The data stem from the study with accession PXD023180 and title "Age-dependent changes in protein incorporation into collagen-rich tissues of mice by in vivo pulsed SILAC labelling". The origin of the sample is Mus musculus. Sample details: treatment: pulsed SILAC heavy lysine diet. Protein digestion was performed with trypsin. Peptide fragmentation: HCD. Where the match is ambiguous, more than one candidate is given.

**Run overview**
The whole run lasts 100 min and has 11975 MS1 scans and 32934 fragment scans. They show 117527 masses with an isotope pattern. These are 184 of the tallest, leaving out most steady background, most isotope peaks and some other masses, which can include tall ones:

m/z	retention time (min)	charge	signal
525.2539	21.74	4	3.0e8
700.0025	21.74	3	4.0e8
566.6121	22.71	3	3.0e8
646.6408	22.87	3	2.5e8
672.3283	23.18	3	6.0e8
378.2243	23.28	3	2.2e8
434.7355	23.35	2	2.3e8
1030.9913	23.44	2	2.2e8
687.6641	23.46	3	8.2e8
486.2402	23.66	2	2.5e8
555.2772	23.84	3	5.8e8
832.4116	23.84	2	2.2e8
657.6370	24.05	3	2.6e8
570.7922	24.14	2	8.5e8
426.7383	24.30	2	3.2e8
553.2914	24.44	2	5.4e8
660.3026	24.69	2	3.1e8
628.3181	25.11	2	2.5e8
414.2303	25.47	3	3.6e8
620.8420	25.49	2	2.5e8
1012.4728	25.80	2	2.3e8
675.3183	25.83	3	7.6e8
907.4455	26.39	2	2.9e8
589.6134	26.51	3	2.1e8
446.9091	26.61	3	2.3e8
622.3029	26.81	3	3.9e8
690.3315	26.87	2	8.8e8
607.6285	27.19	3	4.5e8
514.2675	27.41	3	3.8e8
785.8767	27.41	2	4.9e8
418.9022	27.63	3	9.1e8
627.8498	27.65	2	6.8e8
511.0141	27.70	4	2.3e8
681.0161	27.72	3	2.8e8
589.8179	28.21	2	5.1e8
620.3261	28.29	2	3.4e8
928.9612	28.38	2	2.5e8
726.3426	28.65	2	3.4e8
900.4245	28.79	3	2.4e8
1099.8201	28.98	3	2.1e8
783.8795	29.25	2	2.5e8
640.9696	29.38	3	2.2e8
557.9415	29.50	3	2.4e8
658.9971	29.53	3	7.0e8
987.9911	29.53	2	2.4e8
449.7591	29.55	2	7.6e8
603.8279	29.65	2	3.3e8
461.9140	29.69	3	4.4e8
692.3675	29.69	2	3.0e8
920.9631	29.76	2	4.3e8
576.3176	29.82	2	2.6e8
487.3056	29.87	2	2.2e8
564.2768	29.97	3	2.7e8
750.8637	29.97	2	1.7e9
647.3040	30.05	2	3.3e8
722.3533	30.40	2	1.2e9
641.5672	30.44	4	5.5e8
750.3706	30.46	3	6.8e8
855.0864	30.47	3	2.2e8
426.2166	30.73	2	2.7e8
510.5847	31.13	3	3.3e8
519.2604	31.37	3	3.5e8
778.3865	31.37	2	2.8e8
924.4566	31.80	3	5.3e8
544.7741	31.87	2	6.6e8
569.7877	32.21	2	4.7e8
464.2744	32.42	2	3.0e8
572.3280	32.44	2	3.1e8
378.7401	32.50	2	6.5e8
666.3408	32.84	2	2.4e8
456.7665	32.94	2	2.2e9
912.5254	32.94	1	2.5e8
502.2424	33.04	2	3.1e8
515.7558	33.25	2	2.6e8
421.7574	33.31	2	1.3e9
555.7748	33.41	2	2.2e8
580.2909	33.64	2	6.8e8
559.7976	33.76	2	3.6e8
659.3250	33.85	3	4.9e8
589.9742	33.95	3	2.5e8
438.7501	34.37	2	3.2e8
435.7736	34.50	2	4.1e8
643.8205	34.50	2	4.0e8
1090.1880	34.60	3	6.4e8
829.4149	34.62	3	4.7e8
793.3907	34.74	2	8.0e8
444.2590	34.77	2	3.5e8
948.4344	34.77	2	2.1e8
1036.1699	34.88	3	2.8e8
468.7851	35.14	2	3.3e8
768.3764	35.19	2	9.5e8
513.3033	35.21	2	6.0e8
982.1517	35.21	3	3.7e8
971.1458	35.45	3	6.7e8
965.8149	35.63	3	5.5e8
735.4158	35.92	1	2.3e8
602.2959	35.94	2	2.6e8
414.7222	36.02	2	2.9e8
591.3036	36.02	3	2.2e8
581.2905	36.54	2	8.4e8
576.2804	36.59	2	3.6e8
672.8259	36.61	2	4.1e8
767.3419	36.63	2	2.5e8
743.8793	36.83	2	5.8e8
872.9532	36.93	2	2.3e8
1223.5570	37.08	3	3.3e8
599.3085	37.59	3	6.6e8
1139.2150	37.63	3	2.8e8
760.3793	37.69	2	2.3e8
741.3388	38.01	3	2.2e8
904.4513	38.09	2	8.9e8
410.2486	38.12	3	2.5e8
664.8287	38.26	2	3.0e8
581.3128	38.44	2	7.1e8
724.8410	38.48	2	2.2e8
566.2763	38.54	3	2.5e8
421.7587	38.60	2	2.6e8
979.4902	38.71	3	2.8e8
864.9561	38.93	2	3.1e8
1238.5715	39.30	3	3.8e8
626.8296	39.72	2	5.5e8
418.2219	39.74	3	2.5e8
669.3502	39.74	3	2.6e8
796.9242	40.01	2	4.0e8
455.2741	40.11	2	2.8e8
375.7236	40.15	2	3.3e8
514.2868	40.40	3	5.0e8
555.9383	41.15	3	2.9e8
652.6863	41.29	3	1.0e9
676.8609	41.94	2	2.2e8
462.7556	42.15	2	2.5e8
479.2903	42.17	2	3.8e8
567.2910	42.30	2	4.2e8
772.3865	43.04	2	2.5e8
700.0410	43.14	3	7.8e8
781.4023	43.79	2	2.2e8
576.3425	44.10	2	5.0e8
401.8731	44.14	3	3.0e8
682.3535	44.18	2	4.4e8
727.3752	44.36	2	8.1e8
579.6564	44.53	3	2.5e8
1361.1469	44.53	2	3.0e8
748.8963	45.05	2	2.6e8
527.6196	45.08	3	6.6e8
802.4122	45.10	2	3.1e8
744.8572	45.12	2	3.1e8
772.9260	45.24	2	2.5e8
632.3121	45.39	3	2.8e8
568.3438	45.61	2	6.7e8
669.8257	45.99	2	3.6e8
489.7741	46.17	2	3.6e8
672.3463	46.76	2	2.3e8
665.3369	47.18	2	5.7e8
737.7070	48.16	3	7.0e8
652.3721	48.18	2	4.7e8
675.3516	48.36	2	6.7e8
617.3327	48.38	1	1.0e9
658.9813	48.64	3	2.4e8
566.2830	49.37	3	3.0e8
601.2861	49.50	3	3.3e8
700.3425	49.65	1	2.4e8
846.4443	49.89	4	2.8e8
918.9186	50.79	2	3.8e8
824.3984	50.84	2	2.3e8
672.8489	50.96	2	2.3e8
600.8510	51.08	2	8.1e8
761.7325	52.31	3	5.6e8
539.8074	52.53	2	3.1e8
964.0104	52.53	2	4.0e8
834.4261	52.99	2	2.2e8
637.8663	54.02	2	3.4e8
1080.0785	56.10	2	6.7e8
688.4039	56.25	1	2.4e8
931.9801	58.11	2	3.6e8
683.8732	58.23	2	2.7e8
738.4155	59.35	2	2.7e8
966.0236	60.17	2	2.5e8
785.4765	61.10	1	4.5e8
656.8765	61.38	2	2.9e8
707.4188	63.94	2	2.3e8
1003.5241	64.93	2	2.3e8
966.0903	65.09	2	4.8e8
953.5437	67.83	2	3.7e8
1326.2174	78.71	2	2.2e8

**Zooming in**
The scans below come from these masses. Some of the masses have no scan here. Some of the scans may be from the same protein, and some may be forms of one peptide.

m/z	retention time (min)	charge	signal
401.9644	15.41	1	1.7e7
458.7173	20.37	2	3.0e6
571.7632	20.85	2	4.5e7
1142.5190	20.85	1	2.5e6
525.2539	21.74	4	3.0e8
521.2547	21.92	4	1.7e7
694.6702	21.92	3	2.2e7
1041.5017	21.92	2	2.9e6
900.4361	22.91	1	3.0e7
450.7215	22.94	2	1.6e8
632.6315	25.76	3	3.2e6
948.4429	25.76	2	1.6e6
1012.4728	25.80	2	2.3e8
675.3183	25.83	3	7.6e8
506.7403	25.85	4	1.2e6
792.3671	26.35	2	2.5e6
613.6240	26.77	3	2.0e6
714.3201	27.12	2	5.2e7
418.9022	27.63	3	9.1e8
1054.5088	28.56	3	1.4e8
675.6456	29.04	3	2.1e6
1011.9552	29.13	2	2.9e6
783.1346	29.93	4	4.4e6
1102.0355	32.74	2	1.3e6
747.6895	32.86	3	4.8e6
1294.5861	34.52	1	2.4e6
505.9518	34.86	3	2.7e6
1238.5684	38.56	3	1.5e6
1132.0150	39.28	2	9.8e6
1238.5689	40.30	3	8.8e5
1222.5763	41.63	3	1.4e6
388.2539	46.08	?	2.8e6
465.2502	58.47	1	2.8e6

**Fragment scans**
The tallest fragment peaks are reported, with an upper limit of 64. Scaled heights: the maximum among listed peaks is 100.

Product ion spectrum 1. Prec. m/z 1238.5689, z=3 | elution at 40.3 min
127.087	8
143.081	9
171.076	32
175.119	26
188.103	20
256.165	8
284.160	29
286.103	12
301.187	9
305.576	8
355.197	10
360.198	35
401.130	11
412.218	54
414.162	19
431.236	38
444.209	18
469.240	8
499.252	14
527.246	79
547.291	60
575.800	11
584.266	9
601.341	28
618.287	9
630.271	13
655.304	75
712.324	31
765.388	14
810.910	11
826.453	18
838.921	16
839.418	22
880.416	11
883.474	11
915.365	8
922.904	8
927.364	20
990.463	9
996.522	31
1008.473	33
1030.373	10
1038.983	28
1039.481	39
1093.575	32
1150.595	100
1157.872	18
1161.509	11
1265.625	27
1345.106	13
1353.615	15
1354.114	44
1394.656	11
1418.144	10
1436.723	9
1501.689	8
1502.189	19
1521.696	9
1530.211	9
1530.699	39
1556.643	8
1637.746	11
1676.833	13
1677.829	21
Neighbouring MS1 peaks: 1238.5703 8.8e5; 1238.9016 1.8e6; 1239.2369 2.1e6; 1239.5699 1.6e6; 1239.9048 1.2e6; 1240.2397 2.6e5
Candidate sequences:
* AGDP(+15.99)GLQGPAGAP(+15.99)GEKGEP(+15.99)GDDGP(+15.99)SGLDGPP(+15.99)GPQGLAGQR	long shot
* AGDP(+15.99)GLQGP(+15.99)AGAP(+15.99)GEKGEP(+15.99)GDDGPSGLDGPP(+15.99)GPQGLAGQR	long shot
Source protein: Collagen alpha-1(II) chain (Col2a1, P28481), if the peptide is right
Peak annotations, taking the likeliest candidate:
143.081  internal-P(+15.99)G-CO
171.076  internal-P(+15.99)G
175.119  y1
284.160  internal-P(+15.99)GL
286.103  internal-GDP(+15.99)
360.198  y3
401.130  internal-P(+15.99)GDD
412.218  internal-P(+15.99)GLQ
414.162  b5
431.236  y4
444.209  internal-EKGE
469.240  internal-P(+15.99)GLQG
499.252  a6
527.246  b6
547.291  y11 2+
575.800  y12 2+
601.341  y6
655.304  b7
712.324  b8
826.453  y8
880.416  b10
883.474  y9
990.463  y21 2+
996.522  y10
1008.473  b12
1093.575  y11
1150.595  y12
1161.509  b14-NH3
1265.625  y13
1345.106  y28-NH3 2+
1353.615  y28 2+
1354.114  y28 2+ M+1
1501.689  y32 2+
1502.189  y32 2+ M+1
1521.696  y33-NH3 2+
1530.211  y33 2+

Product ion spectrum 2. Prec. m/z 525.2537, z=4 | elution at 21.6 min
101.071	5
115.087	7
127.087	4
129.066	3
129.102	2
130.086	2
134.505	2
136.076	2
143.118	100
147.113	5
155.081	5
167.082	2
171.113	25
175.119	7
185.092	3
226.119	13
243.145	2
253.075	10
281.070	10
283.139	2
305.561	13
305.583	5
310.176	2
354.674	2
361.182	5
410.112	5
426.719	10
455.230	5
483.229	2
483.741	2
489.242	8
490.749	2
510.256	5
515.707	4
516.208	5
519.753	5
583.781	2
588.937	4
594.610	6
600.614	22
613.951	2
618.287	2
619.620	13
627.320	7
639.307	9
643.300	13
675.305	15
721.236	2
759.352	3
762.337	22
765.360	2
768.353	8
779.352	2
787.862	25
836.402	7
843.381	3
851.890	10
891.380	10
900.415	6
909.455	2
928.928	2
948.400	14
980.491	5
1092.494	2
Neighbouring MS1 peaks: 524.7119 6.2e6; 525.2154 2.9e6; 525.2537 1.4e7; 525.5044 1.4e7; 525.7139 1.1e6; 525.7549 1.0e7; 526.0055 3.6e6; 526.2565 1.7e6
Candidate sequences:
* GIAGPQGP(+15.99)RGDKGESGEQGER	likely
Source protein: Collagen alpha-1(II) chain (Col2a1, P28481), if the peptide is right
Peak annotations:
101.071  immonium Q
127.087  internal-GP-CO
129.066  internal-AG
143.118  a2
155.081  internal-GP
171.113  b2
175.119  y1
226.119  internal-PQ
283.139  internal-GPQ
361.182  y3
489.242  y4
600.614  y17 3+
618.287  y5
619.620  y18 3+
627.320  internal-P(+15.99)RGDKG
643.300  y19 3+
675.305  y6
759.352  y14 2+
762.337  y7
779.352  y15-NH3 2+
787.862  y15 2+
843.381  y16-NH3 2+
851.890  y16 2+
891.380  y8
900.415  y17 2+
928.928  y18 2+
948.400  y9

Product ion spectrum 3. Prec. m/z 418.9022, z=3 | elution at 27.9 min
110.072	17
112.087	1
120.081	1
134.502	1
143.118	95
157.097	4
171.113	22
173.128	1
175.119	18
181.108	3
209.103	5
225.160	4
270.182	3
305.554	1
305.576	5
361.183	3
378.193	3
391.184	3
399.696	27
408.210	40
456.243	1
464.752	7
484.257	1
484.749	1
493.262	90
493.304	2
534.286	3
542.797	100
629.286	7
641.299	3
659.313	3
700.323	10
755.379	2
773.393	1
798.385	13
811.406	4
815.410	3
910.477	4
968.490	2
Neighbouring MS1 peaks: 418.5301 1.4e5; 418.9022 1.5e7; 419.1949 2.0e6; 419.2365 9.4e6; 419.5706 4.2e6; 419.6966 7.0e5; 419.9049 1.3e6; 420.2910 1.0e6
Candidate sequences:
* GIVGLP(+15.99)GQRGER	likely
Source protein: Collagen alpha-1(II) chain (Col2a1, P28481), if the peptide is right
Peak annotations:
112.087  immonium R-NH3
143.118  a2
157.097  internal-VG
171.113  b2
175.119  y1
270.182  b3
361.183  y3
399.696  y7-NH3 2+
408.210  y7 2+
456.243  y8-NH3 2+
464.752  y8 2+
484.257  y9-H2O 2+
484.749  y9-NH3 2+
493.262  y9 2+
534.286  y10-NH3 2+
542.797  y10 2+
641.299  internal-P(+15.99)GQRGE
798.385  y7-NH3
815.410  y7
968.490  y9-NH3

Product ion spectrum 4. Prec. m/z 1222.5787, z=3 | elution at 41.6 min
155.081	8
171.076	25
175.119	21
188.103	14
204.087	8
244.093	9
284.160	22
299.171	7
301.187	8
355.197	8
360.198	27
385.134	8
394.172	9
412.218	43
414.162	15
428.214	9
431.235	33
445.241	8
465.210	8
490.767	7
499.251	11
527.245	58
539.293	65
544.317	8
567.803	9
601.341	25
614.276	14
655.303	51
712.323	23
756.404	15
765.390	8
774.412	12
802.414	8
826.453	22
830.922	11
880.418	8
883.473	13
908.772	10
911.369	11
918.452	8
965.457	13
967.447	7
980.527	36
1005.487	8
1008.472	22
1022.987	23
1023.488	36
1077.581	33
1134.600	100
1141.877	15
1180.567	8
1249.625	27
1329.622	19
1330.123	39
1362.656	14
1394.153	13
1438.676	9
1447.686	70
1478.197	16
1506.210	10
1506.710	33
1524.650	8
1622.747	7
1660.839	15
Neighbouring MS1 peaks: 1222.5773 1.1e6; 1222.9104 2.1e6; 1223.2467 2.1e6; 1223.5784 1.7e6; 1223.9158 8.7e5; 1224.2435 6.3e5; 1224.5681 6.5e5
Candidate sequences:
* AGDP(+15.99)GLQGPAGAP(+15.99)GEKGEPGDDGPSGLDGPPGPQGLAGQR	likely
Source protein: Collagen alpha-1(II) chain (Col2a1, P28481), if the peptide is right
Peak annotations:
155.081  internal-GP
171.076  internal-P(+15.99)G
175.119  y1
244.093  b3
284.160  internal-P(+15.99)GL
299.171  internal-GLQ
355.197  internal-PSGL
360.198  y3
385.134  internal-PGDD
412.218  internal-P(+15.99)GLQ
414.162  b5
428.214  internal-P(+15.99)GEK
431.235  y4
490.767  y10 2+
499.251  a6
527.245  b6
539.293  y11 2+
544.317  y5
567.803  y12 2+
601.341  y6
614.276  internal-P(+15.99)GEKGE
655.303  b7
712.323  b8
802.414  y17 2+
826.453  y8
830.922  y18 2+
880.418  b10
883.473  y9
965.457  y21-H2O 2+
980.527  y10
1008.472  b12
1022.987  y22 2+
1023.488  y22 2+ M+1
1077.581  y11
1134.600  y12
1249.625  y13
1329.622  y28 2+
1330.123  y28 2+ M+1
1506.210  y33 2+
1660.839  y18

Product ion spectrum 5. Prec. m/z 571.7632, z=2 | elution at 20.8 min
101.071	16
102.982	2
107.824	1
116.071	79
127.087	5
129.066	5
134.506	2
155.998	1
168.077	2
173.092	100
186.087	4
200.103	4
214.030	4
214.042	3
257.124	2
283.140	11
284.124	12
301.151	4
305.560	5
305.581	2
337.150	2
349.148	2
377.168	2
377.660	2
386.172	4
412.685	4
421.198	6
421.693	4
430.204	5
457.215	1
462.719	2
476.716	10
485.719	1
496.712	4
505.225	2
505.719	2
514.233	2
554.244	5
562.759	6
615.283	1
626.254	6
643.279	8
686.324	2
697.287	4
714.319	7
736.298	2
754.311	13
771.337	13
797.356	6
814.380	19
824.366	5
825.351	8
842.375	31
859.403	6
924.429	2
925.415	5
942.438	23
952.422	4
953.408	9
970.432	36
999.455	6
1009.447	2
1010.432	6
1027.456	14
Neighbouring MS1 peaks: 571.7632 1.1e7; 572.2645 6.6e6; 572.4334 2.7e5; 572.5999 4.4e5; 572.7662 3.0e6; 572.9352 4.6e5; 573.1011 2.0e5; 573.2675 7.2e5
Candidate sequences:
* QGDRGEAGAQGP	near certain
Source protein: Collagen alpha-1(II) chain (Col2a1, P28481)
Peak annotations:
101.071  a1
116.071  y1
129.066  internal-AG
168.077  b2-H2O
173.092  y2
186.087  b2
200.103  internal-AQ
257.124  internal-GAQ
283.140  y3-H2O
284.124  y3-NH3
301.151  y3
349.148  b7-NH3 2+
377.168  b8-H2O 2+
377.660  b8-NH3 2+
386.172  b8 2+
412.685  b9-H2O 2+
421.693  b9 2+
457.215  b4
476.716  b10-H2O 2+
485.719  b10 2+
505.225  b11-H2O 2+
505.719  b11-NH3 2+
514.233  b5
562.759  parent-H2O 2+
615.283  a6
626.254  b6-NH3
643.279  b6
686.324  a7
697.287  b7-NH3
714.319  b7
754.311  b8-NH3
771.337  b8
814.380  a9
824.366  b9-H2O
825.351  b9-NH3
842.375  b9
942.438  a10
952.422  b10-H2O
953.408  b10-NH3
970.432  b10
999.455  a11
1009.447  b11-H2O
1010.432  b11-NH3
1027.456  b11

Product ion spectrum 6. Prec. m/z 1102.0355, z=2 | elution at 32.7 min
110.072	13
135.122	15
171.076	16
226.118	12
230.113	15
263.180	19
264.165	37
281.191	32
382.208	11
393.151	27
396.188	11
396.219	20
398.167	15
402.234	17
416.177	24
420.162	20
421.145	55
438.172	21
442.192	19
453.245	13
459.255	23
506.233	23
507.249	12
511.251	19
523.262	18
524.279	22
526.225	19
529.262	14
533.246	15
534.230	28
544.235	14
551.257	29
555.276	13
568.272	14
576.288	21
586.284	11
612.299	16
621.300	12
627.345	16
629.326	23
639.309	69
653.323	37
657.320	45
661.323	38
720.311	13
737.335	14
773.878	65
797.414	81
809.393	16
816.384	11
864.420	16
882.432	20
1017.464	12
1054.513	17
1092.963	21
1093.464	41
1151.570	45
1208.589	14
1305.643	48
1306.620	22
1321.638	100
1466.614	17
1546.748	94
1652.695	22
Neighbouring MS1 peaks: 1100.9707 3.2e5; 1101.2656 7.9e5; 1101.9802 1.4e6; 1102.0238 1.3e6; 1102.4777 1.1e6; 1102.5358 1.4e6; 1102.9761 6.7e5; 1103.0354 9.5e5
Candidate sequences:
* GETGALGAPGAP(+15.99)GPP(+15.99)GSP(+15.99)GPAGPTGK	toss-up
Source protein: Collagen alpha-1(II) chain (Col2a1, P28481), if the peptide is right
Peak annotations:
171.076  internal-P(+15.99)G
226.118  internal-GAP
230.113  internal-TGA
396.188  internal-PGAP(+15.99)G
398.167  b5-H2O
402.234  y4
416.177  b5
459.255  y5
511.251  b6-H2O
529.262  b6
568.272  b7-H2O
576.288  y13 2+
586.284  b7
627.345  y7
629.326  a8
639.309  b8-H2O
657.320  b8
661.323  y15 2+
773.878  y18 2+
797.414  y9
809.393  y19 2+
864.420  b11-H2O
882.432  b11
1054.513  y12
1151.570  y13
1208.589  y14
1321.638  y15
1546.748  y18

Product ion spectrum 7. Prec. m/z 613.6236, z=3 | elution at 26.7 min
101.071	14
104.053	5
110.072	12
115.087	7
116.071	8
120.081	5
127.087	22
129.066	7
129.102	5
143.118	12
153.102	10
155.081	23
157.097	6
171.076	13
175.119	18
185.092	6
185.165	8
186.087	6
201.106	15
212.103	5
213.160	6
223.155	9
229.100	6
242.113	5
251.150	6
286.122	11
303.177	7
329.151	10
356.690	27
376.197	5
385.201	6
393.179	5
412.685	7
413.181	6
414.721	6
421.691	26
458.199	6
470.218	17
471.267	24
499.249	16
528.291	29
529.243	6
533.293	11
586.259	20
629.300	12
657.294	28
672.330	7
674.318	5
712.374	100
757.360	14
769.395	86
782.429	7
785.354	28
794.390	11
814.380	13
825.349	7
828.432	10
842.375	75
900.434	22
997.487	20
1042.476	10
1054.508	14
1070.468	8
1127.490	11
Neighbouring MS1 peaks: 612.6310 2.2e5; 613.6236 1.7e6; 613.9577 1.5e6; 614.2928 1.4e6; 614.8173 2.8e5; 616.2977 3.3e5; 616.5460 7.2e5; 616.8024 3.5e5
Candidate sequences:
* DRGEAGAQGPMGPSGPAGAR	near certain
Source protein: Collagen alpha-1(II) chain (Col2a1, P28481)
Peak annotations:
101.071  immonium Q
104.053  immonium M
127.087  internal-GP-CO
129.066  internal-AG
155.081  internal-GP
157.097  internal-PS-CO
175.119  y1
185.092  internal-PS
186.087  internal-QG
201.106  internal-PM-CO
229.100  internal-PM
242.113  internal-GPS
286.122  internal-GPM
303.177  y3
356.690  y8 2+
376.197  y9-H2O 2+
385.201  y9 2+
393.179  b8 2+
412.685  b9-H2O 2+
413.181  b9-NH3 2+
421.691  b9 2+
458.199  b4
470.218  b10 2+
471.267  y5
499.249  y11 2+
528.291  y6
586.259  b6
629.300  a7
657.294  b7
712.374  y8
757.360  a8
769.395  y9
785.354  b8
814.380  a9
825.349  b9-NH3
842.375  b9
900.434  y10
997.487  y11
1042.476  a11
1054.508  y12
1070.468  b11
1127.490  b12

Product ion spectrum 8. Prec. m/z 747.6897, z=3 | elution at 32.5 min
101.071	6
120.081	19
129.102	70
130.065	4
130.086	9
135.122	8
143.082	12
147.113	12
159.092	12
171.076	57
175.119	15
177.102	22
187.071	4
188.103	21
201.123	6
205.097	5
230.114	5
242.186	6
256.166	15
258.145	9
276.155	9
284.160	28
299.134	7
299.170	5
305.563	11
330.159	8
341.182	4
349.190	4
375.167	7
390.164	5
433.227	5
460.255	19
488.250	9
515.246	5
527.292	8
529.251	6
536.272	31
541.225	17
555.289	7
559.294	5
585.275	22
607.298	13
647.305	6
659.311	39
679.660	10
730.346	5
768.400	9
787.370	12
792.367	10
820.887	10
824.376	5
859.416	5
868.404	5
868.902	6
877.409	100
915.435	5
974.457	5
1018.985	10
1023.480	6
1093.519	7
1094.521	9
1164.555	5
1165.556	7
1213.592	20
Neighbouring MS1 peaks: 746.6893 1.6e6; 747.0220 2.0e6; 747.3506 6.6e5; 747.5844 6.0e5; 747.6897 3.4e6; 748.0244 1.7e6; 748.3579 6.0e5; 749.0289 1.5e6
Candidate sequences:
* GFP(+15.99)GLP(+15.99)GPSGEP(+15.99)GKQGAPGASGDR	likely
Source protein: Collagen alpha-1(II) chain (Col2a1, P28481), if the peptide is right
Peak annotations:
101.071  immonium Q
120.081  immonium F
175.119  y1
177.102  a2
205.097  b2
284.160  internal-P(+15.99)GL
299.134  internal-GPSG
299.170  internal-P(+15.99)GK
330.159  y7 2+
341.182  internal-GLP(+15.99)G
375.167  b4
460.255  a5
488.250  b5
541.225  internal-P(+15.99)GPSGE
555.289  internal-P(+15.99)GKQGA
607.298  y13 2+
659.311  y7
679.660  y22 3+
730.346  y8
787.370  y9
792.367  y17 2+
820.887  y18 2+
868.404  y19-H2O 2+
868.902  y19-H2O 2+ M+1
877.409  y19 2+
915.435  y10
1018.985  y22 2+
1213.592  y13

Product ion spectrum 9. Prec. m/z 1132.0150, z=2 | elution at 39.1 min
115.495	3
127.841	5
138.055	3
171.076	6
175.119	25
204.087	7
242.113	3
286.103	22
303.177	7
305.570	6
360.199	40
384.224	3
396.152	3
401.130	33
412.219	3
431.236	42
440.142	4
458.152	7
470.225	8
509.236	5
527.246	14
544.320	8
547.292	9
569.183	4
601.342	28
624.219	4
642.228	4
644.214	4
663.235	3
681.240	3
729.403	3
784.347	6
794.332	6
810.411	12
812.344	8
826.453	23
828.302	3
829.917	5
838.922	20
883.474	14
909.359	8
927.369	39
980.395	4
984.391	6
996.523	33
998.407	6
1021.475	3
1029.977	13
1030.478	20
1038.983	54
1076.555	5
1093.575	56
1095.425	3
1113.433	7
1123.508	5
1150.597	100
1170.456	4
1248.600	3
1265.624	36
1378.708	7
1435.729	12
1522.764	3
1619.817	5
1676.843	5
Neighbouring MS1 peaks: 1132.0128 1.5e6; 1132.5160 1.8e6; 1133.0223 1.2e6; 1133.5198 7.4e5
Candidate sequences:
* GEP(+15.99)GDDGPSGLDGPP(+15.99)GPQGLAGQR	likely
Source protein: Collagen alpha-1(II) chain (Col2a1, P28481), if the peptide is right
Peak annotations:
171.076  internal-P(+15.99)G
175.119  y1
242.113  internal-GPS
286.103  internal-P(+15.99)GD
303.177  y2
360.199  y3
401.130  internal-P(+15.99)GDD
431.236  y4
458.152  internal-P(+15.99)GDDG
470.225  internal-PSGLD
527.246  internal-PSGLDG
544.320  y5
569.183  b6-H2O
601.342  y6
644.214  b7
729.403  y7
810.411  y17 2+
826.453  y8
828.302  b9
829.917  y18-H2O 2+
838.922  y18 2+
883.474  y9
980.395  b11-H2O
996.523  y10
998.407  b11
1029.977  y22-H2O 2+
1030.478  y22-NH3 2+
1038.983  y22 2+
1076.555  y11-NH3
1093.575  y11
1095.425  b12-H2O
1113.433  b12
1123.508  parent-NH3 2+
1150.597  y12
1170.456  b13
1248.600  y13-NH3
1265.624  y13
1378.708  y14
1435.729  y15
1522.764  y16
1619.817  y17
1676.843  y18

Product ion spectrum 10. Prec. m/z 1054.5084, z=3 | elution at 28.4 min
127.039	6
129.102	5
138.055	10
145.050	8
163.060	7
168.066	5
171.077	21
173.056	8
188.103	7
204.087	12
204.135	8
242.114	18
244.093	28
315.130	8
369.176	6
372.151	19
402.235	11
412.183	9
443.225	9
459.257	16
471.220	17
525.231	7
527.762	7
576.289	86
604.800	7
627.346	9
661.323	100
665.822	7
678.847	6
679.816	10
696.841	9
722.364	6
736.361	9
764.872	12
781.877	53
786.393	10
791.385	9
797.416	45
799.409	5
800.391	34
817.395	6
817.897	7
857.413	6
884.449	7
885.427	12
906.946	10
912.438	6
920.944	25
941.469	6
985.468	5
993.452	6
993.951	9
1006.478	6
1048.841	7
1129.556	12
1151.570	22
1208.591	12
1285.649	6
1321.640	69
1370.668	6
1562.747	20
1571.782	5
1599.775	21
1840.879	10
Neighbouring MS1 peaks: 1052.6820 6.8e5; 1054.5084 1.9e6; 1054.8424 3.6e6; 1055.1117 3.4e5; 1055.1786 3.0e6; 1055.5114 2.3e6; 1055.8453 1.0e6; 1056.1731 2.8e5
Candidate sequences: unknown

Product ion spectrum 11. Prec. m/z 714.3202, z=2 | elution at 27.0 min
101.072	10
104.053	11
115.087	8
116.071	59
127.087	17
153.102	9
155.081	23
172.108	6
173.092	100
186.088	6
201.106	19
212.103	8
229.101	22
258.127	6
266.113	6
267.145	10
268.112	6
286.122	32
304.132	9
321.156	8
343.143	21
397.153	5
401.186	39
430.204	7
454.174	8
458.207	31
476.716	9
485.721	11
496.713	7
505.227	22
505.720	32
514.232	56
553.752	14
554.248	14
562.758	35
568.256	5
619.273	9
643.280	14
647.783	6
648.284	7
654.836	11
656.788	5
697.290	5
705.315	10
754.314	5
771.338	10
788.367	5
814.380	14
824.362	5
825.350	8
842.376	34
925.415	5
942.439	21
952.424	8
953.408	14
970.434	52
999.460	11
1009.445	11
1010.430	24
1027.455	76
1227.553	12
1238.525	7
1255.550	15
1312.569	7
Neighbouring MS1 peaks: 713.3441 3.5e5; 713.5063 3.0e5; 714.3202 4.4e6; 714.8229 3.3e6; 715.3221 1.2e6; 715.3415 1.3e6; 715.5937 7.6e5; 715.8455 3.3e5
Against scan 5, the neutral mass is about 285.11 Da heavier. The peaks in common include that scan's b6, b8, b9, b10, b10 2+, b11, y1 and y2.
Candidate sequences:
* QGDRGEAGAQGPMGP	near certain
Source protein: Collagen alpha-1(II) chain (Col2a1, P28481)
Peak annotations:
101.072  a1
104.053  immonium M
116.071  y1
155.081  y2-H2O
173.092  y2
186.088  b2
201.106  internal-PM-CO
229.101  internal-PM
286.122  y3-H2O
304.132  y3
343.143  internal-GPMG
401.186  y4
458.207  y5
476.716  b10-H2O 2+
485.721  b10 2+
505.227  b11-H2O 2+
505.720  b11-NH3 2+
514.232  b5
553.752  b12-H2O 2+
554.248  b12-NH3 2+
562.758  b12 2+
619.273  b13-H2O 2+
643.280  b6
647.783  b14-H2O 2+
648.284  b14-H2O 2+ M+1
656.788  b14 2+
697.290  b7-NH3
705.315  parent-H2O 2+
754.314  b8-NH3
771.338  b8
814.380  a9
824.362  b9-H2O
825.350  b9-NH3
842.376  b9
942.439  a10
952.424  b10-H2O
953.408  b10-NH3
970.434  b10
999.460  a11
1009.445  b11-H2O
1010.430  b11-NH3
1027.455  b11
1227.553  a13
1238.525  b13-NH3
1255.550  b13
1312.569  b14

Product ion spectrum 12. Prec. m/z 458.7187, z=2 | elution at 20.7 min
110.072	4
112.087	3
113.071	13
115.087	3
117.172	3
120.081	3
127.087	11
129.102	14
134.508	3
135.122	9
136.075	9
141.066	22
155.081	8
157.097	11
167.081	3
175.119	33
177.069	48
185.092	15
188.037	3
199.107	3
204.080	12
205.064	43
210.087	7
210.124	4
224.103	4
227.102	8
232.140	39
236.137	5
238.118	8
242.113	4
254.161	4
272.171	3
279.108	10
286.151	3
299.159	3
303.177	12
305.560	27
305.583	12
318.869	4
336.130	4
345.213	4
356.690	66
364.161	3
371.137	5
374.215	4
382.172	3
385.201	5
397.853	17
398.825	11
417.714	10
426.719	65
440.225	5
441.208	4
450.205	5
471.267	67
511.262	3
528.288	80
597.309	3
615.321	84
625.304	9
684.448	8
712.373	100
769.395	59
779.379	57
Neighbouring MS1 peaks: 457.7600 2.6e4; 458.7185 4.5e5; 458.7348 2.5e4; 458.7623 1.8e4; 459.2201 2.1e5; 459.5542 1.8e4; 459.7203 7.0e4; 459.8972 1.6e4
Against scan 7, the neutral mass is about 922.43 Da lighter. Recurring here: scan 7's y1, y3, y5, y6, y8, y8 2+, y9 and y9 2+. Shifted by that mass: that scan's b12 to 205.064 (b2 here).
Candidate sequences:
* M(+15.99)GPSGPAGAR	near certain
Source protein: Collagen alpha-1(II) chain (Col2a1, P28481)
Peak annotations:
112.087  immonium R-NH3
127.087  internal-GP-CO
141.066  b2-CH4SO
155.081  internal-GP
157.097  internal-PS-CO
167.081  internal-PS-H2O
175.119  y1
177.069  a2
185.092  internal-PS
205.064  b2
224.103  internal-GPS-H2O
236.137  y5 2+
238.118  b3-CH4SO
242.113  internal-GPS
286.151  y3-NH3
299.159  y7-H2O 2+
303.177  y3
356.690  y8 2+
371.137  b4-H2O
374.215  y4
382.172  b5-CH4SO
385.201  y9 2+
426.719  parent-CH4SO 2+
450.205  parent-NH3 2+
471.267  y5
511.262  y6-NH3
528.288  y6
597.309  y7-H2O
615.321  y7
712.373  y8
769.395  y9

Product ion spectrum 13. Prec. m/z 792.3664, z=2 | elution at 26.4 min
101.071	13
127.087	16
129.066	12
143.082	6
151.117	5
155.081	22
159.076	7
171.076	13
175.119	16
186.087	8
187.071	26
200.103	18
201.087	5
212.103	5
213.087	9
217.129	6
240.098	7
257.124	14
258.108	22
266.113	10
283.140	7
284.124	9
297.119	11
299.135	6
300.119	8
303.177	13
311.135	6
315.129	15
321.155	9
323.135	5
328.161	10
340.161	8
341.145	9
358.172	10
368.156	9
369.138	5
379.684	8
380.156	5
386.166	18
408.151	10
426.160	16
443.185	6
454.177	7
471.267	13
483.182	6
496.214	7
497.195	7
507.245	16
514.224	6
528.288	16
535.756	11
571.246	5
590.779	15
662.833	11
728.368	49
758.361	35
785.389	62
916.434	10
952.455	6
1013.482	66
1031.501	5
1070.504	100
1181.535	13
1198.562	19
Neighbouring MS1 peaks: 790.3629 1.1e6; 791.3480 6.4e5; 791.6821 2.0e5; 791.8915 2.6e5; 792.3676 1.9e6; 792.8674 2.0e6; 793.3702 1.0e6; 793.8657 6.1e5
Compared with scan 12, the neutral mass is about 667.30 Da heavier. Shared peaks include that scan's y1, y3, y5 and y6.
Candidate sequences:
* GEAGAQGPMGP(+15.99)SGPAGAR	very likely
Source protein: Collagen alpha-1(II) chain (Col2a1, P28481)
Peak annotations:
101.071  immonium Q
127.087  internal-GP-CO
129.066  internal-AG
143.082  internal-GP(+15.99)-CO
155.081  internal-GP
159.076  a2
171.076  internal-GP(+15.99)
175.119  y1
186.087  internal-QG
187.071  b2
200.103  internal-AQ
201.087  internal-EA
240.098  b3-H2O
257.124  internal-GAQ
258.108  b3
283.140  internal-QGP
297.119  b4-H2O
303.177  y3
315.129  b4
328.161  internal-AGAQ
358.172  a5
368.156  b5-H2O
386.166  b5
471.267  y5
496.214  b6-H2O
497.195  b6-NH3
507.245  y11 2+
514.224  b6
528.288  y6
535.756  y12 2+
571.246  b7
590.779  y13-H2O 2+
728.368  y8
785.389  y9
916.434  y10
1013.482  y11
1070.504  y12
1181.535  y13-NH3
1198.562  y13

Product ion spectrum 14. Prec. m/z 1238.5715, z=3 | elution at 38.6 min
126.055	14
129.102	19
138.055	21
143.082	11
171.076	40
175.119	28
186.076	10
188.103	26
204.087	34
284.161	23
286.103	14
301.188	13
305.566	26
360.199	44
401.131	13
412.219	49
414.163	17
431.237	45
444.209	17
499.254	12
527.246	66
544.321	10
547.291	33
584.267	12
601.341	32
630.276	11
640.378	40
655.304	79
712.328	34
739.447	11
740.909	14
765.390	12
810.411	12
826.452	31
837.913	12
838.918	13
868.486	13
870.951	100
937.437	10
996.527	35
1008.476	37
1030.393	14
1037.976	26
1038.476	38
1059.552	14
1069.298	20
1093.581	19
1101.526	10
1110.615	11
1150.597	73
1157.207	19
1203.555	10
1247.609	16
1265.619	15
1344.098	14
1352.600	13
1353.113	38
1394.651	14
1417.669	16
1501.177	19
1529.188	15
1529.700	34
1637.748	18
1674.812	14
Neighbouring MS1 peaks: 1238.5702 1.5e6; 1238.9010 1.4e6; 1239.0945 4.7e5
Candidate sequences:
* AGDP(+15.99)GLQGPAGAP(+15.99)GEKGEP(+15.99)GDDGP(+15.99)SGLDGPP(+15.99)GPQGLAGQR	long shot
Source protein: Collagen alpha-1(II) chain (Col2a1, P28481), if the peptide is right
Peak annotations:
143.082  internal-P(+15.99)G-CO
171.076  internal-P(+15.99)G
175.119  y1
284.161  internal-P(+15.99)GL
286.103  internal-GDP(+15.99)
360.199  y3
401.131  internal-P(+15.99)GDD
412.219  internal-P(+15.99)GLQ
414.163  b5
431.237  y4
444.209  internal-EKGE
499.254  a6
527.246  b6
544.321  y5
547.291  y11 2+
601.341  y6
655.304  b7
712.328  b8
826.452  y8
837.913  y18-H2O 2+
937.437  b11
996.527  y10
1008.476  b12
1037.976  y22-H2O 2+
1038.476  y22-NH3 2+
1093.581  y11
1150.597  y12
1247.609  y13-H2O
1265.619  y13
1674.812  y18-H2O

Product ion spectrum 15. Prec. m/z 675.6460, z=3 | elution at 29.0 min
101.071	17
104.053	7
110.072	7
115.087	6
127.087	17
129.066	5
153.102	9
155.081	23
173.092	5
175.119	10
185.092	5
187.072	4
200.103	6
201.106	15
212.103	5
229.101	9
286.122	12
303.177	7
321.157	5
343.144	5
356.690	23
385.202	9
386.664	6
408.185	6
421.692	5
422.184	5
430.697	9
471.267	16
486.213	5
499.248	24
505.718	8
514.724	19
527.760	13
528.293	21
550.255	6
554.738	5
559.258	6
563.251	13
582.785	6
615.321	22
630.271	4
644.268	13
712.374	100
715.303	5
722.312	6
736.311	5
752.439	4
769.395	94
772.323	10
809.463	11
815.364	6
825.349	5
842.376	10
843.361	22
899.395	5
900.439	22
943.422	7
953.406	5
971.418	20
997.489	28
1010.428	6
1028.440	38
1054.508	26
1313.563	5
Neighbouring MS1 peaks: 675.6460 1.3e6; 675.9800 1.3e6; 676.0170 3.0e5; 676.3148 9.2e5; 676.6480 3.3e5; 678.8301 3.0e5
Against scan 7, the neutral mass is about 186.07 Da heavier. Shared peaks include that scan's y8, y8 2+, y9, y9 2+, y10, y11, y11 2+ and y12. Moved by the same mass, divided by the ion's charge: that scan's b4 to 644.268 (b6 here), b6 to 772.323 (b8 here), b7 to 843.361 (b9 here), b8 to 971.418 (b10 here), b8 2+ to 486.213 (b10 2+ here).
Candidate sequences:
* Q(+0.98)GDRGEAGAQGPMGPSGPAGAR	very likely
Source protein: Collagen alpha-1(II) chain (Col2a1, P28481)
Peak annotations:
101.071  immonium Q
104.053  immonium M
127.087  internal-GP-CO
129.066  internal-AG
155.081  internal-GP
175.119  y1
185.092  internal-PS
187.072  b2
200.103  internal-AQ
201.106  internal-PM-CO
229.101  internal-PM
286.122  internal-GPM
303.177  y3
343.144  internal-GPMG
356.690  y8 2+
385.202  y9 2+
386.664  b8 2+
422.184  b9 2+
471.267  y5
486.213  b10 2+
499.248  y11 2+
505.718  b11-H2O 2+
514.724  b11 2+
527.760  y12 2+
528.293  y6
554.738  b12-NH3 2+
563.251  b12 2+
582.785  y13-H2O 2+
615.321  y7
644.268  b6
712.374  y8
715.303  b7
769.395  y9
772.323  b8
815.364  a9
825.349  b9-H2O
843.361  b9
900.439  y10
943.422  a10
953.406  b10-H2O
971.418  b10
997.489  y11
1010.428  b11-H2O
1028.440  b11
1054.508  y12
1313.563  b14

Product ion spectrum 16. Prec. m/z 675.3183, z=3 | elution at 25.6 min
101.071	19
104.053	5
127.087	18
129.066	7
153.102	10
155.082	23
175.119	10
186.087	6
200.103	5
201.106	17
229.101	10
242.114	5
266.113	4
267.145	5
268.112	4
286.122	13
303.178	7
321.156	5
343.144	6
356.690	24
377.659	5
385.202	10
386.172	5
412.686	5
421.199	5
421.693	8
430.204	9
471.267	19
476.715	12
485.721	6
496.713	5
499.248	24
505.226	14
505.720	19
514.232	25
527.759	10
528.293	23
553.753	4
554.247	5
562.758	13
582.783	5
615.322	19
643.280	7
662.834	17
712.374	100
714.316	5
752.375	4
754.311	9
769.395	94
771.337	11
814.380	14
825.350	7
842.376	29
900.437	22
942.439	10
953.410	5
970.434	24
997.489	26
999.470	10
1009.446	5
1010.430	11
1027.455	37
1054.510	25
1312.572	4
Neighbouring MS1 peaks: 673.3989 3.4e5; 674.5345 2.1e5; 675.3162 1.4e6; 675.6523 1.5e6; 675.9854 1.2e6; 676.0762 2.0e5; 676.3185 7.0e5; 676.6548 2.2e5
Against scan 15, the neutral mass is about 0.98 Da lighter. Recurring here: scan 15's y8 2+, y9, y9 2+, y10, y11, y11 2+, y12 and y12 2+. Moved by the same mass, divided by the ion's charge: scan 15's b2 to 186.087, b6 to 643.280, b7 to 714.316, b8 to 771.337, b8 2+ to 386.172.
Candidate sequences:
* QGDRGEAGAQGPMGPSGPAGAR	near certain
Source protein: Collagen alpha-1(II) chain (Col2a1, P28481)
Peak annotations:
101.071  a1
104.053  immonium M
127.087  internal-GP-CO
129.066  internal-AG
155.082  internal-GP
175.119  y1
186.087  b2
200.103  internal-AQ
201.106  internal-PM-CO
229.101  internal-PM
242.114  internal-GPS
286.122  internal-GPM
303.178  y3
343.144  internal-GPMG
356.690  y8 2+
377.659  b8-NH3 2+
385.202  y9 2+
386.172  b8 2+
412.686  b9-H2O 2+
421.693  b9 2+
471.267  y5
476.715  b10-H2O 2+
485.721  b10 2+
499.248  y11 2+
505.226  b11-H2O 2+
505.720  b11-NH3 2+
514.232  b5
527.759  y12 2+
528.293  y6
553.753  b12-H2O 2+
554.247  b12-NH3 2+
562.758  b12 2+
582.783  y13-H2O 2+
615.322  y7
643.280  b6
712.374  y8
714.316  b7
752.375  y9-NH3
754.311  b8-NH3
769.395  y9
771.337  b8
814.380  a9
825.350  b9-NH3
842.376  b9
900.437  y10
942.439  a10
953.410  b10-NH3
970.434  b10
997.489  y11
1009.446  b11-H2O
1010.430  b11-NH3
1027.455  b11
1054.510  y12
1312.572  b14

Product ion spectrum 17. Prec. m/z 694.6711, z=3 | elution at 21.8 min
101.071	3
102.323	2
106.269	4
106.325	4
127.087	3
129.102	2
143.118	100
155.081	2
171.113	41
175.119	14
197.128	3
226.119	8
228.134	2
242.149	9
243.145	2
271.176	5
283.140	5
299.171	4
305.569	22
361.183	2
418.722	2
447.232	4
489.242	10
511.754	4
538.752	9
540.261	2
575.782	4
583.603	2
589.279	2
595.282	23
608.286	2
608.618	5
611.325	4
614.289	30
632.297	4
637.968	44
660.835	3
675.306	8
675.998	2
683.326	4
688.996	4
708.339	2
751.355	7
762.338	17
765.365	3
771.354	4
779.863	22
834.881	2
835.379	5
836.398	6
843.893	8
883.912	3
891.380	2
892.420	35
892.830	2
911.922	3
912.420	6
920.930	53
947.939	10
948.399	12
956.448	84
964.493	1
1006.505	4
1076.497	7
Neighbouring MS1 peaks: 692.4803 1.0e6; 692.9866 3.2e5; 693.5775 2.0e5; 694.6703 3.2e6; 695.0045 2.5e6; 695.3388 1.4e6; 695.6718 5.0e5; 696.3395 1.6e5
Candidate sequences:
* GIAGPQGPRGDKGESGEQGER	near certain
Source protein: Collagen alpha-1(II) chain (Col2a1, P28481)
Peak annotations:
101.071  immonium Q
127.087  internal-GP-CO
143.118  a2
155.081  internal-GP
171.113  b2
175.119  y1
226.119  internal-PQ
242.149  b3
271.176  a4
283.140  internal-GPQ
299.171  b4
361.183  y3
489.242  y4
538.752  y10 2+
611.325  internal-PRGDKG
614.289  y18 3+
637.968  y19 3+
660.835  b14 2+
675.306  y6
688.996  parent-NH3 3+
751.355  y14 2+
762.338  y7
771.354  y15-NH3 2+
779.863  y15 2+
834.881  y16-H2O 2+
835.379  y16-NH3 2+
843.893  y16 2+
883.912  y17-NH3 2+
891.380  y8
892.420  y17 2+
911.922  y18-H2O 2+
912.420  y18-NH3 2+
920.930  y18 2+
947.939  y19-NH3 2+
948.399  y9
956.448  y19 2+
1006.505  b11
1076.497  y10

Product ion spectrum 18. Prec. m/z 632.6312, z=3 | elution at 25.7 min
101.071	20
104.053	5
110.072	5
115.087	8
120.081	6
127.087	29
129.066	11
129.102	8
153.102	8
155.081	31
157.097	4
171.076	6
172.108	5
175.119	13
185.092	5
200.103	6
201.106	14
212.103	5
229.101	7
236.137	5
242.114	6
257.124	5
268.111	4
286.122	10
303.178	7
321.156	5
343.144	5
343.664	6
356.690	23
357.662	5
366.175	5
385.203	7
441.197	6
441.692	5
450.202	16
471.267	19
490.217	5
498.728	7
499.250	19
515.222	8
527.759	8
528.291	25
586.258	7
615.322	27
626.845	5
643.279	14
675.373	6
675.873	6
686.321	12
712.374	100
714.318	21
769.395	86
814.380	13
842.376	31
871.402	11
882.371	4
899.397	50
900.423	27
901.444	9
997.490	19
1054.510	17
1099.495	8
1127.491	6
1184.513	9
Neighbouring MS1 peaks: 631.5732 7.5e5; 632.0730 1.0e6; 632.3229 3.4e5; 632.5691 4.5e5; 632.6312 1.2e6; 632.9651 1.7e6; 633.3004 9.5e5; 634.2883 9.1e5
Relative to scan 7, the neutral mass is about 57.02 Da heavier. Recurring here: that scan's y6, y8, y8 2+, y9, y9 2+, y11, y11 2+ and y12. Moved by the same mass: scan 7's b4 to 515.222 (b5 here), b6 to 643.279 (b7 here), b7 to 714.318 (b8 here), b8 to 842.376 (b9 here), b9 to 899.397 (b10 here).
Candidate sequences:
* GDRGEAGAQGPMGPSGPAGAR	near certain
Source protein: Collagen alpha-1(II) chain (Col2a1, P28481)
Peak annotations:
101.071  immonium Q
104.053  immonium M
127.087  internal-GP-CO
129.066  internal-AG
155.081  internal-GP
157.097  internal-PS-CO
172.108  internal-AQ-CO
175.119  y1
185.092  internal-PS
200.103  internal-AQ
201.106  internal-PM-CO
229.101  internal-PM
236.137  y5 2+
242.114  internal-GPS
257.124  internal-GAQ
286.122  internal-GPM
303.178  y3
343.144  internal-GPMG
356.690  y8 2+
357.662  b8 2+
385.203  y9 2+
441.197  b10-H2O 2+
441.692  b10-NH3 2+
450.202  b10 2+
471.267  y5
490.217  b11-NH3 2+
498.728  b11 2+
499.250  y11 2+
515.222  b5
527.759  y12 2+
528.291  y6
586.258  b6
615.322  y7
643.279  b7
686.321  a8
712.374  y8
714.318  b8
769.395  y9
814.380  a9
842.376  b9
871.402  a10
882.371  b10-NH3
899.397  b10
997.490  y11
1054.510  y12
1099.495  a12
1127.491  b12
1184.513  b13

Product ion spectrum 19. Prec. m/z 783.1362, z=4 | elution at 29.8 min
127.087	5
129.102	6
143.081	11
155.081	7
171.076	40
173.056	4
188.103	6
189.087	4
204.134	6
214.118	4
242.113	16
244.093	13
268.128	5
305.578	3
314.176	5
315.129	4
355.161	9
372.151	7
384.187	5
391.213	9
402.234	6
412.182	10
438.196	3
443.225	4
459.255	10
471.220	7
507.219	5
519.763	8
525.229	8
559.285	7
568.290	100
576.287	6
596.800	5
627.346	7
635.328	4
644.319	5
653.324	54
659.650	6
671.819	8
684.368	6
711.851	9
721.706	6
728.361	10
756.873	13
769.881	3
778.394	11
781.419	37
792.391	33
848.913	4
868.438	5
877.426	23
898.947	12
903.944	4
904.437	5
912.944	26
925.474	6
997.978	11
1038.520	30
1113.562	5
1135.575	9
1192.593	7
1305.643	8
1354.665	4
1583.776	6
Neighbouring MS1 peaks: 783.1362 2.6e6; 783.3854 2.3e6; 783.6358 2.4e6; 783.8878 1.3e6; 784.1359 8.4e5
Candidate sequences:
* DGAAGVKGDRGETGALGAP(+15.99)GAP(+15.99)GPP(+15.99)GSPGPAGPTGK	likely
Source protein: Collagen alpha-1(II) chain (Col2a1, P28481), if the peptide is right
Peak annotations:
127.087  internal-GP-CO
129.102  y1-H2O
143.081  internal-AA
155.081  internal-GP
171.076  internal-P(+15.99)G
173.056  b2
204.134  y2
242.113  internal-GAP(+15.99)
244.093  b3
268.128  internal-P(+15.99)GP
314.176  y7 2+
315.129  b4
355.161  internal-P(+15.99)GAP(+15.99)
372.151  b5
391.213  y9 2+
402.234  y4
412.182  internal-P(+15.99)GAP(+15.99)G
438.196  internal-P(+15.99)GPP(+15.99)G
443.225  a6
459.255  y5
471.220  b6
519.763  y12 2+
525.229  internal-P(+15.99)GPP(+15.99)GS
559.285  y13-H2O 2+
568.290  y13 2+
596.800  y14 2+
627.346  y7
644.319  y15-H2O 2+
653.324  y15 2+
671.819  b15 2+
684.368  y8
728.361  b16 2+
756.873  b17 2+
781.419  y9
792.391  b18 2+
848.913  b19 2+
877.426  b20 2+
903.944  b21-H2O 2+
904.437  b21-NH3 2+
912.944  b21 2+
925.474  y11
997.978  b23 2+
1038.520  y12
1135.575  y13
1192.593  y14
1305.643  y15
1583.776  b18

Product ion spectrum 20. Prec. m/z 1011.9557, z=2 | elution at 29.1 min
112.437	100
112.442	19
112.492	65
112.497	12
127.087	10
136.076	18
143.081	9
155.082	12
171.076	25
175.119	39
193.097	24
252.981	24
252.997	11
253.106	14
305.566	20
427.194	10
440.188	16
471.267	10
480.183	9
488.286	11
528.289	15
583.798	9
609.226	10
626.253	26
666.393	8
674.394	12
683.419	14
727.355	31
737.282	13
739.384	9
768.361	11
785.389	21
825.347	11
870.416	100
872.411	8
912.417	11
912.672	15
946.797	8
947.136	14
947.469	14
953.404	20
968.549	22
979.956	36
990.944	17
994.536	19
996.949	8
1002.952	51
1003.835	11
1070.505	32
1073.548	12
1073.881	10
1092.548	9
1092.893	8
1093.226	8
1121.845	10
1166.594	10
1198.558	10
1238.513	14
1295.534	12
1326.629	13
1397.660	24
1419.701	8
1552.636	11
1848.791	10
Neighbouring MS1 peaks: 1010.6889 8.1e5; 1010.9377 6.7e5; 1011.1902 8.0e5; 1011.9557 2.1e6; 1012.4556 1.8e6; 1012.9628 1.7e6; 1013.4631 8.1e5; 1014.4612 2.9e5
Compared with scan 16, the neutral mass is about 1.04 Da lighter. Shared peaks include scan 16's y1, y5 and y6.
Candidate sequences:
* (-17.03)-QGDRGEAGAQGPMGP(+15.99)SGPAGAR	likely
* (-17.03)-QGDRGEAGAQGPM(+15.99)GPSGPAGAR	long shot
Source protein: Collagen alpha-1(II) chain (Col2a1, P28481)
Peak annotations, taking the likeliest candidate:
175.119  y1
440.188  b4
471.267  y5
480.183  b5-NH3
528.289  y6
609.226  b6-NH3
626.253  b6
737.282  b8-NH3
768.361  y9-NH3
785.389  y9
825.347  b9
870.416  y19 2+
953.404  b10
1002.952  parent-H2O 2+
1070.505  y12
1198.558  y13
1238.513  b13
1295.534  b14
1326.629  y15
1397.660  y16
1552.636  b17
1848.791  b21

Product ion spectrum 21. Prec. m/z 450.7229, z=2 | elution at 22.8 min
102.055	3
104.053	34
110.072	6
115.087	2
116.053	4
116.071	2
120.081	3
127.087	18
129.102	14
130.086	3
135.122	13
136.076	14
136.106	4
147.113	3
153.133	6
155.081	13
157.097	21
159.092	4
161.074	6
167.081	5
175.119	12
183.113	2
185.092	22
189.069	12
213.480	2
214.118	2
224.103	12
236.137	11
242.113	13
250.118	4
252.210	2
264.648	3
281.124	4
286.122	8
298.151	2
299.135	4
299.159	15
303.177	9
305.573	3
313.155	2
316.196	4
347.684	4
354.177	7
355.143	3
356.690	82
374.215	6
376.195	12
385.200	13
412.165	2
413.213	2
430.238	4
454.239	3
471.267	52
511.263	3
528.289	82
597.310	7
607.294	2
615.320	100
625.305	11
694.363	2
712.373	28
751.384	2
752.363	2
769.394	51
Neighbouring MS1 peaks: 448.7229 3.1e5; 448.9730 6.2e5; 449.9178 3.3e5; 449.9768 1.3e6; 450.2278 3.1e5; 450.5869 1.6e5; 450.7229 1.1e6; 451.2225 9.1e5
Compared with scan 12, this peptide measures about 15.99 Da lighter. The peaks in common include that scan's y5, y5 2+, y6, y7, y8, y8 2+, y9 and y9 2+. Shifted by that mass: that scan's b2 to 189.069.
Candidate sequences:
* MGPSGPAGAR	near certain
Source protein: Collagen alpha-1(II) chain (Col2a1, P28481)
Peak annotations:
104.053  immonium M
127.087  internal-GP-CO
155.081  internal-GP
157.097  internal-PS-CO
161.074  a2
167.081  internal-PS-H2O
175.119  y1
185.092  internal-PS
189.069  b2
224.103  internal-GPS-H2O
236.137  y5 2+
242.113  internal-GPS
264.648  y6 2+
286.122  b3
299.135  internal-GPSG
299.159  y7-H2O 2+
303.177  y3
347.684  y8-H2O 2+
355.143  b4-H2O
356.690  y8 2+
374.215  y4
376.195  y9-H2O 2+
385.200  y9 2+
412.165  b5-H2O
454.239  y5-NH3
471.267  y5
511.263  y6-NH3
528.289  y6
597.310  y7-H2O
615.320  y7
694.363  y8-H2O
712.373  y8
751.384  y9-H2O
752.363  y9-NH3
769.394  y9

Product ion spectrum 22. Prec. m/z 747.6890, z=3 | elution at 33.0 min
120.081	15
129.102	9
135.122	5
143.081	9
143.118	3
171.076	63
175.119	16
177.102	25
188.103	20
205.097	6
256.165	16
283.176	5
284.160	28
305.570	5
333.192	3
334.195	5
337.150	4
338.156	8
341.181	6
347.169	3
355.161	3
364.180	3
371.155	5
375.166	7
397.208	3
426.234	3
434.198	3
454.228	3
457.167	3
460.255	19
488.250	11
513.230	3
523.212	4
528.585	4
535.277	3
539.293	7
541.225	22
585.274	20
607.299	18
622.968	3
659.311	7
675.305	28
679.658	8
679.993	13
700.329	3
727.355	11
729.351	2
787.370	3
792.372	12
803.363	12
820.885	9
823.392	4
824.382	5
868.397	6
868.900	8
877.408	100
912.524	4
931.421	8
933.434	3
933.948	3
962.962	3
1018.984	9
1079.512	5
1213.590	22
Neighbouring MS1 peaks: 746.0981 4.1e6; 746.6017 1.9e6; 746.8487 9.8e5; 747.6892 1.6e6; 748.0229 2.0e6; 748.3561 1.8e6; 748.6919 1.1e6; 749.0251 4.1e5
Candidate sequences:
* GFP(+15.99)GLP(+15.99)GPSGEPGKQGAP(+15.99)GASGDR	likely
Source protein: Collagen alpha-1(II) chain (Col2a1, P28481), if the peptide is right
Peak annotations:
120.081  immonium F
143.081  internal-P(+15.99)G-CO
171.076  internal-P(+15.99)G
175.119  y1
177.102  a2
205.097  b2
283.176  internal-PGK
284.160  internal-P(+15.99)GL
338.156  y7 2+
341.181  internal-GLP(+15.99)G
347.169  y3
355.161  internal-P(+15.99)GPS
371.155  internal-PSGE
375.166  b4
397.208  internal-P(+15.99)GLP(+15.99)
434.198  y4
454.228  internal-P(+15.99)GLP(+15.99)G
460.255  a5
488.250  b5
539.293  internal-PGKQGA
541.225  internal-P(+15.99)GPSGE
607.299  y13 2+
675.305  y7
679.658  y22 3+
679.993  y22 3+ M+1
700.329  y15 2+
792.372  y17 2+
803.363  y9
820.885  y18 2+
868.397  y19-H2O 2+
868.900  y19-H2O 2+ M+1
877.408  y19 2+
931.421  y10
933.948  y20 2+
1018.984  y22 2+
1213.590  y13

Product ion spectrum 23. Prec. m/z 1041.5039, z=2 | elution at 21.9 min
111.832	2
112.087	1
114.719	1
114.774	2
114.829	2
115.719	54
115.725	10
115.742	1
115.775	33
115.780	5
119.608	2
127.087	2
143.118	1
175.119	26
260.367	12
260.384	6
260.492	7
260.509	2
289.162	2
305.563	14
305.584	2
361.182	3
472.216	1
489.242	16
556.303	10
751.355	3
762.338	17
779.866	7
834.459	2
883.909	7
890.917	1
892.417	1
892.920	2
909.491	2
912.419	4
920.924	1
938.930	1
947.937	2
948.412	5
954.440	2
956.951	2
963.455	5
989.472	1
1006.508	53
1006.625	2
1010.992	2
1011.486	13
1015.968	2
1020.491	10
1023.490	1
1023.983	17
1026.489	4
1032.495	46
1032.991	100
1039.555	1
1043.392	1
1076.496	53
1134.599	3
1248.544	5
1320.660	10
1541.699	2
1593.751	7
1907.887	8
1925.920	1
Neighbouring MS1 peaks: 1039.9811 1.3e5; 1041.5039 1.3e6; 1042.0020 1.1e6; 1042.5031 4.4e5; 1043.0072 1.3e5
The same neutral mass as scan 17, in a different charge state and at about the same time. The peaks in common include that scan's y4, y7, y9, y10, y14 2+, y15 2+, y17 2+ and y18 2+.
Candidate sequences:
* GIAGPQGPRGDKGESGEQGER	near certain
Source protein: Collagen alpha-1(II) chain (Col2a1, P28481)
Peak annotations:
112.087  immonium R-NH3
143.118  a2
175.119  y1
361.182  y3
472.216  y4-NH3
489.242  y4
751.355  y14 2+
762.338  y7
779.866  y15 2+
834.459  b9
883.909  y17-NH3 2+
892.417  y17 2+
892.920  y17 2+ M+1
912.419  y18-NH3 2+
920.924  y18 2+
947.937  y19-NH3 2+
948.412  y9
954.440  b20 2+
989.472  b11-NH3
1006.508  b11
1032.495  parent-H2O 2+
1032.991  parent-NH3 2+
1076.496  y10
1134.599  b12
1248.544  y12
1320.660  b14
1541.699  y15-NH3
1593.751  b17
1907.887  b20

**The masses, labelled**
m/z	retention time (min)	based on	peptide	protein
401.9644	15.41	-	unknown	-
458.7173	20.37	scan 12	M(+15.99)GPSGPAGAR	Col2a1
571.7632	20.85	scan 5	QGDRGEAGAQGP	Col2a1
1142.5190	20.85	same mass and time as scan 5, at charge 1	QGDRGEAGAQGP	Col2a1
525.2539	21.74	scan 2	GIAGPQGP(+15.99)RGDKGESGEQGER (uncertain)	Col2a1, if the peptide is right
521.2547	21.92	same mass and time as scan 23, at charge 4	GIAGPQGPRGDKGESGEQGER	Col2a1
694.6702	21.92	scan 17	GIAGPQGPRGDKGESGEQGER	Col2a1
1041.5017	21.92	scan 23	GIAGPQGPRGDKGESGEQGER	Col2a1
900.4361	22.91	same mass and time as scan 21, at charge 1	MGPSGPAGAR	Col2a1
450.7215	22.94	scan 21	MGPSGPAGAR	Col2a1
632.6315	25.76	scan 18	GDRGEAGAQGPMGPSGPAGAR	Col2a1
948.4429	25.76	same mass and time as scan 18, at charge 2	GDRGEAGAQGPMGPSGPAGAR	Col2a1
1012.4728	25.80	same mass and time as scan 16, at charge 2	QGDRGEAGAQGPMGPSGPAGAR	Col2a1
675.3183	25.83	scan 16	QGDRGEAGAQGPMGPSGPAGAR	Col2a1
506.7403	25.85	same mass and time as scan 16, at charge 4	QGDRGEAGAQGPMGPSGPAGAR	Col2a1
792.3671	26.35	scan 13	GEAGAQGPMGP(+15.99)SGPAGAR	Col2a1
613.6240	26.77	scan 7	DRGEAGAQGPMGPSGPAGAR	Col2a1
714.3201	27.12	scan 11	QGDRGEAGAQGPMGP	Col2a1
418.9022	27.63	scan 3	GIVGLP(+15.99)GQRGER (uncertain)	Col2a1, if the peptide is right
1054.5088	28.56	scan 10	unknown	-
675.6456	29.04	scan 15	Q(+0.98)GDRGEAGAQGPMGPSGPAGAR	Col2a1
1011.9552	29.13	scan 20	(-17.03)-QGDRGEAGAQGPMGP(+15.99)SGPAGAR (site uncertain)	Col2a1
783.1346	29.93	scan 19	DGAAGVKGDRGETGALGAP(+15.99)GAP(+15.99)GPP(+15.99)GSPGPAGPTGK (uncertain)	Col2a1, if the peptide is right
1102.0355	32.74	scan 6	GETGALGAPGAP(+15.99)GPP(+15.99)GSP(+15.99)GPAGPTGK (only a guess)	Col2a1, if the peptide is right
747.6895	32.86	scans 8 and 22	GFP(+15.99)GLP(+15.99)GPSGEPGKQGAP(+15.99)GASGDR (uncertain)	Col2a1, if the peptide is right
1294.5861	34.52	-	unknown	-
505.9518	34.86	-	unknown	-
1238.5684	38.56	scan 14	AGDP(+15.99)GLQGPAGAP(+15.99)GEKGEP(+15.99)GDDGP(+15.99)SGLDGPP(+15.99)GPQGLAGQR (only a guess)	Col2a1, if the peptide is right
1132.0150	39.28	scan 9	GEP(+15.99)GDDGPSGLDGPP(+15.99)GPQGLAGQR (uncertain)	Col2a1, if the peptide is right
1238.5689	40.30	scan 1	AGDP(+15.99)GLQGPAGAP(+15.99)GEKGEP(+15.99)GDDGP(+15.99)SGLDGPP(+15.99)GPQGLAGQR (only a guess)	Col2a1, if the peptide is right
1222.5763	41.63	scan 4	AGDP(+15.99)GLQGPAGAP(+15.99)GEKGEPGDDGPSGLDGPPGPQGLAGQR (uncertain)	Col2a1, if the peptide is right
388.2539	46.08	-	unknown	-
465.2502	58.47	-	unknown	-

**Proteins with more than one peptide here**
- Scans 5, 7, 11, 12, 13, 15, 16, 17, 18, 20, 21 and 23: 8 peptides of Collagen alpha-1(II) chain (Col2a1, P28481). These scans cover residues 1085-1127 of its 1487 residues. Scans 1, 2, 3, 4, 6, 8, 9, 14, 19 and 22 may belong here too.